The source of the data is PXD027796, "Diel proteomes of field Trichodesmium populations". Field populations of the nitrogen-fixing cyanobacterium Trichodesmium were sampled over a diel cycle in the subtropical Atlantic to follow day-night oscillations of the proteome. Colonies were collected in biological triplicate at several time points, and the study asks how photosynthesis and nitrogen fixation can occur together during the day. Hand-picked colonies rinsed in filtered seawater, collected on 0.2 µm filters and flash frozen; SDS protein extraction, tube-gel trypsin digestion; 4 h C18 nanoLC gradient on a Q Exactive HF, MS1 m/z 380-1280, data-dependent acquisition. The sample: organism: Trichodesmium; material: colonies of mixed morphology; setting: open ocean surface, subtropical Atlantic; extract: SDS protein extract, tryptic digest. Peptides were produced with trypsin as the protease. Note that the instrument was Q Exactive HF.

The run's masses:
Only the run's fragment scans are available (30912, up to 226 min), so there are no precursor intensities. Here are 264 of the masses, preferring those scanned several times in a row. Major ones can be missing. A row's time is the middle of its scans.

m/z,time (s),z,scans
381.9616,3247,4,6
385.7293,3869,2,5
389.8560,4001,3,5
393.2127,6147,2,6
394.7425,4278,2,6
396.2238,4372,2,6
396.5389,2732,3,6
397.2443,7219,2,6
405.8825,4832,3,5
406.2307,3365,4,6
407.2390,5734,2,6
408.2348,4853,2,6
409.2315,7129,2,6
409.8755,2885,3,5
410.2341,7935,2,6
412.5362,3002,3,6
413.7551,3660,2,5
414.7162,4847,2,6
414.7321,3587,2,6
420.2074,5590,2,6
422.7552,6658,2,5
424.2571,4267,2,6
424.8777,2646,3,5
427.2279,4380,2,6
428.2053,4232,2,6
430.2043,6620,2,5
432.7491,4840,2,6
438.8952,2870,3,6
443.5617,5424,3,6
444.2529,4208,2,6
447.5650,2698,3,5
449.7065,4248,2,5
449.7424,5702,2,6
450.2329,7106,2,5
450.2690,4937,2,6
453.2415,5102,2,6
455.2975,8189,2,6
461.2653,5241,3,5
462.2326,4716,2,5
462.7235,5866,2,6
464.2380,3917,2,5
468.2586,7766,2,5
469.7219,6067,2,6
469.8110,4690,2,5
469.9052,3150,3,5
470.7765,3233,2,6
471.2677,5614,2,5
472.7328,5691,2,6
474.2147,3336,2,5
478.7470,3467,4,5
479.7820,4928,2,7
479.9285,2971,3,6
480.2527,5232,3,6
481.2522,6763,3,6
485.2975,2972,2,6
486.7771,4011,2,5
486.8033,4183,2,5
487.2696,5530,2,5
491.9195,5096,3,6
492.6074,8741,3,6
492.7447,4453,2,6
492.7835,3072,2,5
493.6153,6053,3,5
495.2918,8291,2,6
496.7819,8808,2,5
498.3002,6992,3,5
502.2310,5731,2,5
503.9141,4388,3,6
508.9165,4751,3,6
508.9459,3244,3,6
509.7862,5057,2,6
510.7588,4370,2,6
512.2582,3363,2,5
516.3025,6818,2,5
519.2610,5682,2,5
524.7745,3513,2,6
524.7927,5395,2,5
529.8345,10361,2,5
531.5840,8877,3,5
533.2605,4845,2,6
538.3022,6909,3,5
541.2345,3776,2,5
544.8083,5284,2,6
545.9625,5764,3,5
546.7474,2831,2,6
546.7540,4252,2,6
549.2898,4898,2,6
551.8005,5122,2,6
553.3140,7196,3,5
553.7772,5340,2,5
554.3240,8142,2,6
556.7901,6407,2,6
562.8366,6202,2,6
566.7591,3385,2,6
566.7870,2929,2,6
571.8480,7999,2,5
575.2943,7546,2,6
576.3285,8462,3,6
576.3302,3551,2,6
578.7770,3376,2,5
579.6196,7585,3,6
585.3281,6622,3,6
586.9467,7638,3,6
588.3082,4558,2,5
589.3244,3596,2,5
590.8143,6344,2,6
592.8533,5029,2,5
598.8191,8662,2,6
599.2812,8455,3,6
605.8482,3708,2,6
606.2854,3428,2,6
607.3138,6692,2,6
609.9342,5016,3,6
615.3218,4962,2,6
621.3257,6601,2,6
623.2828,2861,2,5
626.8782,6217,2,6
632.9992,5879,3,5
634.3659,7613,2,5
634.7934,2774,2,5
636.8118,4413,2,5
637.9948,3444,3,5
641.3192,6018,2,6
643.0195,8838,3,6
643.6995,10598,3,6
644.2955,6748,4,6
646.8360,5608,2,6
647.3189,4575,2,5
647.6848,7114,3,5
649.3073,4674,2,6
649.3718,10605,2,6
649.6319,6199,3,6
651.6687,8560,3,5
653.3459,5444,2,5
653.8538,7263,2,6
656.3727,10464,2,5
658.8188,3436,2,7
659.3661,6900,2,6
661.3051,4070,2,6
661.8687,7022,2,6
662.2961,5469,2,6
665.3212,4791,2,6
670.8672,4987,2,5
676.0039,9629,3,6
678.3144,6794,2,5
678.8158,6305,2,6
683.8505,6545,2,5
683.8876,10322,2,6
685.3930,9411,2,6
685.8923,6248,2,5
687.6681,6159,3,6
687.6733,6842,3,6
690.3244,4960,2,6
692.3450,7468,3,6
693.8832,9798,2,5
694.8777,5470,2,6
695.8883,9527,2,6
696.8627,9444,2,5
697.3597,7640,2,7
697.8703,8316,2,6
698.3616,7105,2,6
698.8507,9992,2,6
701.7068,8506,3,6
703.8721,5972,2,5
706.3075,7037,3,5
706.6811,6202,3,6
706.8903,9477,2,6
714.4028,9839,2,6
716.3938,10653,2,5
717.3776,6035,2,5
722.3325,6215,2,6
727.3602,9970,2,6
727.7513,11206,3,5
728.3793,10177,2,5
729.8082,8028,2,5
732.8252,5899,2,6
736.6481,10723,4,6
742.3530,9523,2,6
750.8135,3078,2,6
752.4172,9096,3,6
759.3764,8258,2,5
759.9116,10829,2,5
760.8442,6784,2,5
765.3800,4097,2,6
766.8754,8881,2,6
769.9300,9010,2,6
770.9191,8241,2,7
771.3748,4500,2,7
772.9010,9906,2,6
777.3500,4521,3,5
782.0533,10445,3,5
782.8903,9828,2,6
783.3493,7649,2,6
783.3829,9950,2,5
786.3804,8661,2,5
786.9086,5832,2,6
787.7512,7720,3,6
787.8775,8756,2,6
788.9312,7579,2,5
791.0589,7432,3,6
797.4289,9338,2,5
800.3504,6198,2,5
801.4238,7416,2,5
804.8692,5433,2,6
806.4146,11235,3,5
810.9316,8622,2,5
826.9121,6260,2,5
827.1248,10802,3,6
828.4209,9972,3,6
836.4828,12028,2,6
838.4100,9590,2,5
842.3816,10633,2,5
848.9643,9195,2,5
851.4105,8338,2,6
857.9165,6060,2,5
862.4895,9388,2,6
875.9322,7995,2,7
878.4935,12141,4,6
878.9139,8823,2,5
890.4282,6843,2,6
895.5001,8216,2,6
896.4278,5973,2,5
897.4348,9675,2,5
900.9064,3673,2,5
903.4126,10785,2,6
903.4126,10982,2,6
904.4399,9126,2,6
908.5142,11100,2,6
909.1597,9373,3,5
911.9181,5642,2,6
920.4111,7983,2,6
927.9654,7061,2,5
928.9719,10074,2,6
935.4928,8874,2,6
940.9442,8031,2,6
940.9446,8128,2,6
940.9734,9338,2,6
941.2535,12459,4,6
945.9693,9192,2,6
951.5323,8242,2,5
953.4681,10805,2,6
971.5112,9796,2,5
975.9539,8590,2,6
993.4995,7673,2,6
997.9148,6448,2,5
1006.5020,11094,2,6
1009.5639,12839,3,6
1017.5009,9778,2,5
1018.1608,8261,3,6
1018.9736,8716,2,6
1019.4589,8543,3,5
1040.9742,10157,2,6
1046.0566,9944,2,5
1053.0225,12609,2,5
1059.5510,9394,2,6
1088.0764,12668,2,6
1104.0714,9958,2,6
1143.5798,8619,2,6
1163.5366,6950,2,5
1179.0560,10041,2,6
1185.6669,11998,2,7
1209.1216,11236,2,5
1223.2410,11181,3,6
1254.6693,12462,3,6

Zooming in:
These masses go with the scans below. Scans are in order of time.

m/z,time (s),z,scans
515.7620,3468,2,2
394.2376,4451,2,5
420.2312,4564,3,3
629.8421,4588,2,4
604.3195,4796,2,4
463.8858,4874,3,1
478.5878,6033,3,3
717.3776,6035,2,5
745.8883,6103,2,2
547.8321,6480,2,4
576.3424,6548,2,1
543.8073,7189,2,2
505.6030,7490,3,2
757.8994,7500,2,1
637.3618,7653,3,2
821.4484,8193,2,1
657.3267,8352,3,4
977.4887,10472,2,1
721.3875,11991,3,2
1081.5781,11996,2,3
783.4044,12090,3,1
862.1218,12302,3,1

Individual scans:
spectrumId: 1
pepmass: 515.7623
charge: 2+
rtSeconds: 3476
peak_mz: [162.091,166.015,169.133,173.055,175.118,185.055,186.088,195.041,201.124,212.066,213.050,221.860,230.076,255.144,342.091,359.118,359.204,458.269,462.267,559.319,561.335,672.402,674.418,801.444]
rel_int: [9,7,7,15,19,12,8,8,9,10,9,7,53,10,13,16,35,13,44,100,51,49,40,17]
Explained peaks: y1 at 175.118, y3 at 359.204, y4 at 458.269, y5 at 559.319, y6 at 672.402, y7 at 801.444, b2 at 230.076, b3 at 359.118, y2-17 at 255.144, b2-18 at 212.066, b2-17 at 213.050, b3-17 at 342.091, internal TV at 201.124
Best hit: DNEITVSPR (prob. 0.99)

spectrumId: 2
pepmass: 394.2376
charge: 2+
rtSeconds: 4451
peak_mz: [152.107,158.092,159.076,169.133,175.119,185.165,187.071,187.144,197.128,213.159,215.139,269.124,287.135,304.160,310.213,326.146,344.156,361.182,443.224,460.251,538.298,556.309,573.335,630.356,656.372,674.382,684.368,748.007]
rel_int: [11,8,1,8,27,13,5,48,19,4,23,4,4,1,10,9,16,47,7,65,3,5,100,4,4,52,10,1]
Explained peaks: y1 at 175.119, y2 at 304.160, y3 at 361.182, y4 at 460.251, y5 at 573.335, y6 at 674.382, b2 at 215.139, y1-17 at 158.092, y2-17 at 287.135, y3-17 at 344.156, y4-17 at 443.224, y5-17 at 556.309, y6-18 at 656.372, b2-18 at 197.128, b3-18 at 310.213, a2 at 187.144, internal GE-28 at 159.076, internal LV-28 at 185.165, internal GE at 187.071, internal LV at 213.159
Best hit: LTLVGER (prob. 0.98)

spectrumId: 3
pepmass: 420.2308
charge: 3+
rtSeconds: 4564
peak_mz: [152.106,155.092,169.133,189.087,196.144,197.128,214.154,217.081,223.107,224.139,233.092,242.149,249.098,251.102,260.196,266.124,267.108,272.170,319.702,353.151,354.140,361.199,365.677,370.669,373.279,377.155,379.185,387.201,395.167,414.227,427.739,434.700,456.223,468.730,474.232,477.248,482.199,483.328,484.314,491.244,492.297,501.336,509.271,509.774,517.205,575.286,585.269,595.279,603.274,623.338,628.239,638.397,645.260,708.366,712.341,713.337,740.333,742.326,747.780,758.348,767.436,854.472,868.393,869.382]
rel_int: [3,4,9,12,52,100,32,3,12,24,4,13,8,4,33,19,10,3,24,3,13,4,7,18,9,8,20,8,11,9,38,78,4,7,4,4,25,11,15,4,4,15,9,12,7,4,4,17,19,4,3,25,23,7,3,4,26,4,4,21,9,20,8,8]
Explained peaks: y2 at 260.196, y3 at 373.279, y4 at 501.336, y5 at 638.397, y5^2 at 319.702, y6 at 767.436, y7 at 854.472, y7^2 at 427.739, y8^2 at 509.271, b2 at 242.149, b6 at 758.348, y4-18 at 483.328, y4-17 at 484.314, b2-18 at 224.139, b3-18 at 387.201, b4-18 at 474.232, b5-18 at 603.274, b6-18 at 740.333, b6-18^2 at 370.669, b7-18 at 868.393, b7-17 at 869.382, b7-18^2 at 434.700, b8-18^2 at 491.244, a2 at 214.154, prec-18^3 at 414.227, internal SE-28 at 189.087, internal SE at 217.081, internal YS-28 at 223.107, internal YS-18 at 233.092, internal EH-18 at 249.098, internal YS at 251.102, internal HQ at 266.124, internal EH at 267.108, internal SEH at 354.140, internal EHQ-18 at 377.155, internal EHQ at 395.167, internal SEHQ at 482.199, internal YSEH at 517.205
Best hit: QIYSEHQILK (prob. 0.99)

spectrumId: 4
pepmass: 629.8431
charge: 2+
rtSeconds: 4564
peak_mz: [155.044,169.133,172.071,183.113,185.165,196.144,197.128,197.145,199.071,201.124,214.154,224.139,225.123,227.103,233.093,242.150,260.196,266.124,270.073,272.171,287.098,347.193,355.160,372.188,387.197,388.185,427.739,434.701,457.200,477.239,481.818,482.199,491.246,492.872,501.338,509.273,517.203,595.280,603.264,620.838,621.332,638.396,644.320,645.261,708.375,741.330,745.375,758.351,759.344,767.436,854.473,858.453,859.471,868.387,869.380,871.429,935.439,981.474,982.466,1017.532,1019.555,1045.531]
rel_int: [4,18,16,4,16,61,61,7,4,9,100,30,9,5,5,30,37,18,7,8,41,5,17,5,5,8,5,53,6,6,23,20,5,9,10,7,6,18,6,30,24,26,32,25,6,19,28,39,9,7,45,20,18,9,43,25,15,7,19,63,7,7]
The same neutral mass as scan 3, at another charge and at about the same time. Shared peaks include that scan's b6, y2, y4, y5, y6, y7, y7^2 and y8^2.
Explained peaks: y2 at 260.196, y4 at 501.338, y5 at 638.396, y6 at 767.436, y7 at 854.473, y7^2 at 427.739, y8 at 1017.532, y8^2 at 509.273, b2 at 242.150, b6 at 758.351, b2-18 at 224.139, b2-17 at 225.123, b3-18 at 387.197, b3-17 at 388.185, b7-18 at 868.387, b7-17 at 869.380, b7-18^2 at 434.701, b8-18 at 981.474, b8-17 at 982.466, b8-18^2 at 491.246, a2 at 214.154, prec-18^2 at 620.838, prec-17^2 at 621.332, internal HQ at 266.124, internal SEHQ at 482.199, internal YSEH at 517.203
Best hit: QIYSEHQILK (prob. 0.99)

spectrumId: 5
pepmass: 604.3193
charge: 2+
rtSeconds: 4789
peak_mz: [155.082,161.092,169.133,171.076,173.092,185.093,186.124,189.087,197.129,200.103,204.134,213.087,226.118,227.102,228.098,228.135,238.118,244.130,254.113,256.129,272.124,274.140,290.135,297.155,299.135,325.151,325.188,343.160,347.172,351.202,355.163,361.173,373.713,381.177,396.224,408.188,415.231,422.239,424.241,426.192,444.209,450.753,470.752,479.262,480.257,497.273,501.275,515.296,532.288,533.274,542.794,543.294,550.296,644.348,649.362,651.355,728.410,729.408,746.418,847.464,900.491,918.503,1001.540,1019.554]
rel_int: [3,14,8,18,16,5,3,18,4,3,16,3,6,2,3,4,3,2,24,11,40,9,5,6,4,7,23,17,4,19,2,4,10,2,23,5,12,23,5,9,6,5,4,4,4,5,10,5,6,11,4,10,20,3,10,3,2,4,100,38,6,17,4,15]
Explained peaks: no ion series assigned
Best hit: no reliable match

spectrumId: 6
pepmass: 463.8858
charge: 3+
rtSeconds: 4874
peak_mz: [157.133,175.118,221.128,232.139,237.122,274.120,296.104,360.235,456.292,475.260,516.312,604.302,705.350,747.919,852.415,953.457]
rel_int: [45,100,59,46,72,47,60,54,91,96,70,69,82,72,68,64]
Explained peaks: no ion series assigned
Best hit: no reliable match

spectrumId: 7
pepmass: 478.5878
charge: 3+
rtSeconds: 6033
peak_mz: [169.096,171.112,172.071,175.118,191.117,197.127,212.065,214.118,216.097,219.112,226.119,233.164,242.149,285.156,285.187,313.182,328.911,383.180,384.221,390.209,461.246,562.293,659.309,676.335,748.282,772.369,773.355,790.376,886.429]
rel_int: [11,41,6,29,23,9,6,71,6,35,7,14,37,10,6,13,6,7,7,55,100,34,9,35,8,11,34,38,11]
Explained peaks: y1 at 175.118, y3 at 390.209, y4 at 461.246, y5 at 562.293, y6 at 676.335, y7 at 790.376, b3 at 214.118, b4 at 313.182, b5 at 384.221, y6-17 at 659.309, y7-18 at 772.369, y7-17 at 773.355, y8-17 at 886.429, internal AV at 171.112, internal AF-28 at 191.117, internal NT at 216.097, internal AF at 219.112, internal AAV at 242.149
Best hit: AAAVAFINNTASQR (prob. 0.99)

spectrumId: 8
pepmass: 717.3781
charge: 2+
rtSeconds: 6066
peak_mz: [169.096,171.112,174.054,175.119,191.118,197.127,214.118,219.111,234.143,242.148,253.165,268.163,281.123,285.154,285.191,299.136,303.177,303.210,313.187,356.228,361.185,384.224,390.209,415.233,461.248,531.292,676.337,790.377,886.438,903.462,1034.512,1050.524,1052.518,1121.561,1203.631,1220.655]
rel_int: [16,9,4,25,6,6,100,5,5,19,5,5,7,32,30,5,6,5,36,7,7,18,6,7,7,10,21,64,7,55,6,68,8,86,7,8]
Same neutral mass as scan 7, in a different charge state. Shared peaks include that scan's b3, b4, b5, y1, y3, y4, y6 and y7.
Explained peaks: y1 at 175.119, y2 at 303.177, y3 at 390.209, y4 at 461.248, y6 at 676.337, y7 at 790.377, y8 at 903.462, y9 at 1050.524, y10 at 1121.561, b3 at 214.118, b4 at 313.187, b5 at 384.224, b6 at 531.292, y8-17 at 886.438, a4 at 285.191, a5 at 356.228, internal AV at 171.112, internal AF-28 at 191.118, internal AF at 219.111, internal AAV at 242.148
Best hit: AAAVAFINNTASQR (prob. 0.99)

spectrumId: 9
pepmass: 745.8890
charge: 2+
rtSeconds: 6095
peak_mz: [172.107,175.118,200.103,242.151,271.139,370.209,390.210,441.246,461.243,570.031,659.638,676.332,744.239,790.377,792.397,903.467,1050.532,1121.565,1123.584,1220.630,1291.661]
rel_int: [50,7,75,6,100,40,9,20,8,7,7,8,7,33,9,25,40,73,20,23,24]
Against scan 8, this peptide measures about 57.02 Da heavier. Recurring here: scan 8's y1, y3, y4, y6, y7, y8, y9 and y10. Moved by the same mass: that scan's b3 to 271.139, b4 to 370.209, b5 to 441.246.
Explained peaks: y1 at 175.118, y3 at 390.210, y4 at 461.243, y6 at 676.332, y7 at 790.377, y8 at 903.467, y9 at 1050.532, y10 at 1121.565, y11 at 1220.630, y12 at 1291.661, b2 at 200.103, b3 at 271.139, b4 at 370.209, b5 at 441.246, a2 at 172.107, internal AAV at 242.151
Best hit: (cam)-AAAVAFINNTASQR (prob. 0.75)

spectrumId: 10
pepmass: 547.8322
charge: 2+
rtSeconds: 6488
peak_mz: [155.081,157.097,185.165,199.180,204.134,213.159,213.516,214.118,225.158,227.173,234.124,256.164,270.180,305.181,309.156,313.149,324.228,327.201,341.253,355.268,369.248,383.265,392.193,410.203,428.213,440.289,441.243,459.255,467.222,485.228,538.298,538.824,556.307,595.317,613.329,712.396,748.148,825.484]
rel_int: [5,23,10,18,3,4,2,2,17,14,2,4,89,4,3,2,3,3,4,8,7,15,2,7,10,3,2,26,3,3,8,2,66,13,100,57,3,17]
Explained peaks: y2 at 204.134, y3 at 305.181, y5 at 459.255, y6 at 556.307, y7 at 613.329, y8 at 712.396, y9 at 825.484, b2 at 157.097, b3 at 270.180, b4 at 383.265, y5-18 at 441.243, y6-18 at 538.298, y7-18 at 595.317, a4 at 355.268, prec-18^2 at 538.824, internal GP at 155.081, internal VL-28 at 185.165, internal LL-28 at 199.180, internal VL at 213.159, internal LL at 227.173, internal GPPG at 309.156, internal PGTG at 313.149, internal PPGTG at 410.203
Best hit: GVLLVGPPGTGK (prob. 0.99)

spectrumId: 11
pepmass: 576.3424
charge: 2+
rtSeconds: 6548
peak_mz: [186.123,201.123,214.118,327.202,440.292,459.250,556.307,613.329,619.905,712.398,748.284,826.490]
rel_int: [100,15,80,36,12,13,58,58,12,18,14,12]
Compared with scan 10, this peptide measures about 57.02 Da heavier. Recurring here: scan 10's y6, y7 and y8. Shifted by that mass: that scan's b2 to 214.118, b3 to 327.202.
Explained peaks: y6 at 556.307, y7 at 613.329, y8 at 712.398, b2 at 214.118, b3 at 327.202, a2 at 186.123
Best hit: (cam)-GVLLVGPPGTGK (prob. 0.70)

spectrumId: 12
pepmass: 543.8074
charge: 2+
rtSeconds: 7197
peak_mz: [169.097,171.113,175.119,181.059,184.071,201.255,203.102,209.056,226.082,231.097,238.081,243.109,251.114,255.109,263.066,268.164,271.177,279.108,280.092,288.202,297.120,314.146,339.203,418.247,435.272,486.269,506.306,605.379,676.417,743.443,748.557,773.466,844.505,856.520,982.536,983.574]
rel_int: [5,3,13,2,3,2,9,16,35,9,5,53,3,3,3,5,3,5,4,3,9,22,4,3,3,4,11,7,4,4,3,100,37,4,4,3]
Explained peaks: y1 at 175.119, y2 at 288.202, y3 at 435.272, y4 at 506.306, y5 at 605.379, y6 at 676.417, y7 at 773.466, y8 at 844.505, b2 at 243.109, b3 at 314.146, y2-17 at 271.177, y3-17 at 418.247, b2-17 at 226.082, b3-17 at 297.120, internal AP at 169.097, internal AV at 171.113, internal PAV at 268.164, internal APAV at 339.203, internal PAVAF at 486.269
Best hit: NQAPAVAFLR (prob. 0.99)

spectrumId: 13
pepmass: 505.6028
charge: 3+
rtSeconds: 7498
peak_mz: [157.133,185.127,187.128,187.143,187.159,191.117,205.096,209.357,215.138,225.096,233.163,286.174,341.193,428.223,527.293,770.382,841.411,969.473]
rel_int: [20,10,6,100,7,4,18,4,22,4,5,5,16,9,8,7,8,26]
Explained peaks: y3 at 341.193, y4 at 428.223, y5 at 527.293, y7 at 770.382, y8 at 841.411, y10 at 969.473, b2 at 215.138, b3 at 286.174, a2 at 187.143, internal IA-28 at 157.133, internal IA at 185.127, internal FG at 205.096, internal SH at 225.096
Best hit: TIALFGAADQVSHGK (prob. 0.99)

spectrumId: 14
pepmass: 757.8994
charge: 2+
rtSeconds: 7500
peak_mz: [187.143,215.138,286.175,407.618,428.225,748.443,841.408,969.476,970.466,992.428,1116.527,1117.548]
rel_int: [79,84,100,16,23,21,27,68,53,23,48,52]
Same neutral mass as scan 13, at another charge and at about the same time. Recurring here: that scan's b2, b3, y4, y8 and y10.
Explained peaks: y4 at 428.225, y8 at 841.408, y10 at 969.476, y11 at 1116.527, b2 at 215.138, b3 at 286.175, a2 at 187.143
Best hit: TIALFGAADQVSHGK (prob. 0.90)

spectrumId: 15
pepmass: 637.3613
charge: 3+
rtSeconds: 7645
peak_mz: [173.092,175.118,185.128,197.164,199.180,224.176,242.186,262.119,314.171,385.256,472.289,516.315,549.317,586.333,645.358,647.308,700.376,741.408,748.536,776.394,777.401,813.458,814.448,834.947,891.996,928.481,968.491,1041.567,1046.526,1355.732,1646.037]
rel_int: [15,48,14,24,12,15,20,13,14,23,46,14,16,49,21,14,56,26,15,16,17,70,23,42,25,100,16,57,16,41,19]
Explained peaks: y1 at 175.118, y3 at 385.256, y4 at 472.289, y5 at 586.333, y6 at 700.376, y7 at 813.458, y8 at 928.481, y9 at 1041.567, y12 at 1355.732, y15^2 at 834.947, b2 at 242.186, b7 at 741.408, b10^2 at 549.317, b2-18 at 224.176, internal LGE(me) at 314.171
Best hit: KLGE(me)IGEKLDLNNSPLR (prob. 0.75); or KLGEIGE(me)KLDLNNSPLR (prob. 0.10)

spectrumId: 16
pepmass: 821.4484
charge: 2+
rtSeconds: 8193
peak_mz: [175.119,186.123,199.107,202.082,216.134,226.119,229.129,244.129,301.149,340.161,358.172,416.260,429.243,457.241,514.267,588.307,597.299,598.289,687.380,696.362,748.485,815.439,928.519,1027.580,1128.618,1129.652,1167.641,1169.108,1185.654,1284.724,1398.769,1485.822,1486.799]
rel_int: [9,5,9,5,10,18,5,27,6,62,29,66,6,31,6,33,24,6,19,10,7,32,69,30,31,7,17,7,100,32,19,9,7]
Explained peaks: y1 at 175.119, y4 at 416.260, y6 at 588.307, y7 at 687.380, y8 at 815.439, y9 at 928.519, y10 at 1027.580, y11 at 1128.618, y12 at 1185.654, y13 at 1284.724, y14 at 1398.769, y15 at 1485.822, b2 at 244.129, b3 at 358.172, b4 at 457.241, b5 at 514.267, y2-17 at 229.129, y12-18 at 1167.641, b2-18 at 226.119, b3-18 at 340.161, b6-18 at 597.299, b6-17 at 598.289, b7-18 at 696.362, a2 at 216.134, a4 at 429.243, internal SN at 202.082, internal SNV at 301.149
Best hit: (cam)-VSNVGTVLQVGDGIAR (prob. 0.85)

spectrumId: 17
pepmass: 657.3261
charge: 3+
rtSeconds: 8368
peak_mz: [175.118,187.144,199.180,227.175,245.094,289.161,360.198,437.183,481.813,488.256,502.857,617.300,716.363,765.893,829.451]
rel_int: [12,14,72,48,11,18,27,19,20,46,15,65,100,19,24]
Explained peaks: y1 at 175.118, y3 at 289.161, y4 at 360.198, y5 at 488.256, y6 at 617.300, y7 at 716.363, y8 at 829.451, b2 at 227.175, a2 at 199.180, internal PM(ox) at 245.094
Best hit: LLYESAPM(ox)GYLVEQAGGR (prob. 0.90)

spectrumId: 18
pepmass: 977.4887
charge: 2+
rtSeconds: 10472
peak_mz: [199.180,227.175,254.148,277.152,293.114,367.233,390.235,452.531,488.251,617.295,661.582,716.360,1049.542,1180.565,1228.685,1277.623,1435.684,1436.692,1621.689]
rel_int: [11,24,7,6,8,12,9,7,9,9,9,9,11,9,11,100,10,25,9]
Compared with scan 17, the neutral mass is about 15.99 Da lighter. Recurring here: that scan's b2, y5, y6 and y7.
Explained peaks: y5 at 488.251, y6 at 617.295, y7 at 716.360, y11 at 1180.565, y12 at 1277.623, y14 at 1435.684, b2 at 227.175, b3 at 390.235, a2 at 199.180, internal LY at 277.152
Best hit: LLYESAPMGYLVEQAGGR (prob. 0.99)

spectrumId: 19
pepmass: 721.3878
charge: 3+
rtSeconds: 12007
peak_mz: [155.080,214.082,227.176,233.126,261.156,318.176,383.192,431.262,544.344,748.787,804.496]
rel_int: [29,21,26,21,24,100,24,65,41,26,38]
Explained peaks: y2 at 261.156, y3 at 318.176, y4 at 431.262, y5 at 544.344, y7 at 804.496, b3-18 at 214.082, internal PG at 155.080, internal LL at 227.176, internal PGVE at 383.192
Best hit: GSSPGVEVGPYLSQFLLIGNK (prob. 0.90)

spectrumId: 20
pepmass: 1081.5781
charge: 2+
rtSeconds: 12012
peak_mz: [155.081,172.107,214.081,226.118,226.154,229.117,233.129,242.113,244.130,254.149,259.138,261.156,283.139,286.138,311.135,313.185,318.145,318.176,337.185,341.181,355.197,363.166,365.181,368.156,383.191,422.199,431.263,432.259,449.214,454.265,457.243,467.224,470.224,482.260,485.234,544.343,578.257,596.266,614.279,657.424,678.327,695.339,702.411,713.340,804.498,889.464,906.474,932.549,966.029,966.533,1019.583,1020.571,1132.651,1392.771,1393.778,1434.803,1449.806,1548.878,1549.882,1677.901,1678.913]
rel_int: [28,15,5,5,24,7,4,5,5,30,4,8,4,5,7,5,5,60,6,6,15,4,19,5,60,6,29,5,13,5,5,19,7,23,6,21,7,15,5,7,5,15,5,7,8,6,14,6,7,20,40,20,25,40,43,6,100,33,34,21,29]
Same neutral mass as scan 19, at another charge and at about the same time. Shared peaks include scan 19's y2, y3, y4, y5 and y7.
Explained peaks: y2 at 261.156, y3 at 318.176, y4 at 431.263, y5 at 544.343, y6 at 657.424, y7 at 804.498, y8 at 932.549, y9 at 1019.583, y10 at 1132.651, y12 at 1392.771, y13 at 1449.806, y14 at 1548.878, y15 at 1677.901, y18^2 at 966.029, b6 at 485.234, b7 at 614.279, b8 at 713.340, y2-17 at 244.130, b3-18 at 214.081, b4-18 at 311.135, b5-18 at 368.156, b6-18 at 467.224, b7-18 at 596.266, b8-18 at 695.339, internal PG at 155.081, internal VE at 229.117, internal SPG at 242.113, internal PGV at 254.149, internal GVE at 286.138, internal GPY at 318.145, internal SPGV at 341.181, internal SQF at 363.166, internal PGVE at 383.191, internal PGVEV at 482.260, y12 M+1 at 1393.778, y14 M+1 at 1549.882, y15 M+1 at 1678.913
Best hit: GSSPGVEVGPYLSQFLLIGNK (prob. 0.99)

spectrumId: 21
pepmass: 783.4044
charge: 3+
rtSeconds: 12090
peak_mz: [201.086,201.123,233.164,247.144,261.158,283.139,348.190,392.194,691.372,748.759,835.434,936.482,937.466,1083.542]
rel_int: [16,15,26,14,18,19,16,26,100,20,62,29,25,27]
Explained peaks: y6 at 691.372, y8 at 835.434, y9 at 936.482, y10 at 1083.542, b2 at 261.158, b3 at 348.190, a2 at 233.164, internal AE at 201.086, internal LS at 201.123, internal FV at 247.144, internal PGQ at 283.139, internal PFF at 392.194
Best hit: FLSQPFFVAEVFTGSPGQYVK (prob. 0.90)

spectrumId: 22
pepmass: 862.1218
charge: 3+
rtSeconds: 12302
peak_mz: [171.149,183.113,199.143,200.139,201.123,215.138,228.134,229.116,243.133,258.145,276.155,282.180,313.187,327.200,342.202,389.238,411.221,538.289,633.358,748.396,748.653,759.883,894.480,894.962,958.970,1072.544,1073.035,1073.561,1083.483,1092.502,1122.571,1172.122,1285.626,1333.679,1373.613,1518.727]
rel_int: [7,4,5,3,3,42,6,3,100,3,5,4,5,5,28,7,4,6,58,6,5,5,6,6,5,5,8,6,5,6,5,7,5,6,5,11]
Explained peaks: y2 at 276.155, y3 at 389.238, y5 at 633.358, y6 at 748.396, y9 at 1092.502, y11 at 1333.679, y13 at 1518.727, y13^2 at 759.883, y16^2 at 894.480, y17^2 at 958.970, y19^2 at 1072.544, b2 at 243.133, b3 at 342.202, y2-18 at 258.145, b5-17 at 538.289, a2 at 215.138, internal VV-28 at 171.149, internal VV at 199.143, internal NL-28 at 200.139, internal EV-28 at 201.123, internal NL at 228.134, internal EV at 229.116, internal VVN at 313.187, internal VNL at 327.200
Best hit: IEVVNLEGVINALKNDDDPFLEK (prob. 0.99)

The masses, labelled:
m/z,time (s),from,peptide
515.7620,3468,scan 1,DNEITVSPR
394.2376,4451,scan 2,LTLVGER
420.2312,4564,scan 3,QIYSEHQILK
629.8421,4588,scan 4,QIYSEHQILK
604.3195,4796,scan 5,unlabelled
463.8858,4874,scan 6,unlabelled
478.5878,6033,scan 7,AAAVAFINNTASQR
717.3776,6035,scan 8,AAAVAFINNTASQR
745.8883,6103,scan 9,(cam)-AAAVAFINNTASQR (uncertain)
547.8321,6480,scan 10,GVLLVGPPGTGK
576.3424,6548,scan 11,(cam)-GVLLVGPPGTGK (uncertain)
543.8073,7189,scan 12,NQAPAVAFLR
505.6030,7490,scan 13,TIALFGAADQVSHGK
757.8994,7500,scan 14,TIALFGAADQVSHGK
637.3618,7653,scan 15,KLGE(me)IGEKLDLNNSPLR (site uncertain)
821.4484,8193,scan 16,(cam)-VSNVGTVLQVGDGIAR
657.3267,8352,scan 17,LLYESAPM(ox)GYLVEQAGGR
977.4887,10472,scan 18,LLYESAPMGYLVEQAGGR
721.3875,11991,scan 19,GSSPGVEVGPYLSQFLLIGNK
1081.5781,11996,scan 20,GSSPGVEVGPYLSQFLLIGNK
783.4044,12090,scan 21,FLSQPFFVAEVFTGSPGQYVK
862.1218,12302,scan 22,IEVVNLEGVINALKNDDDPFLEK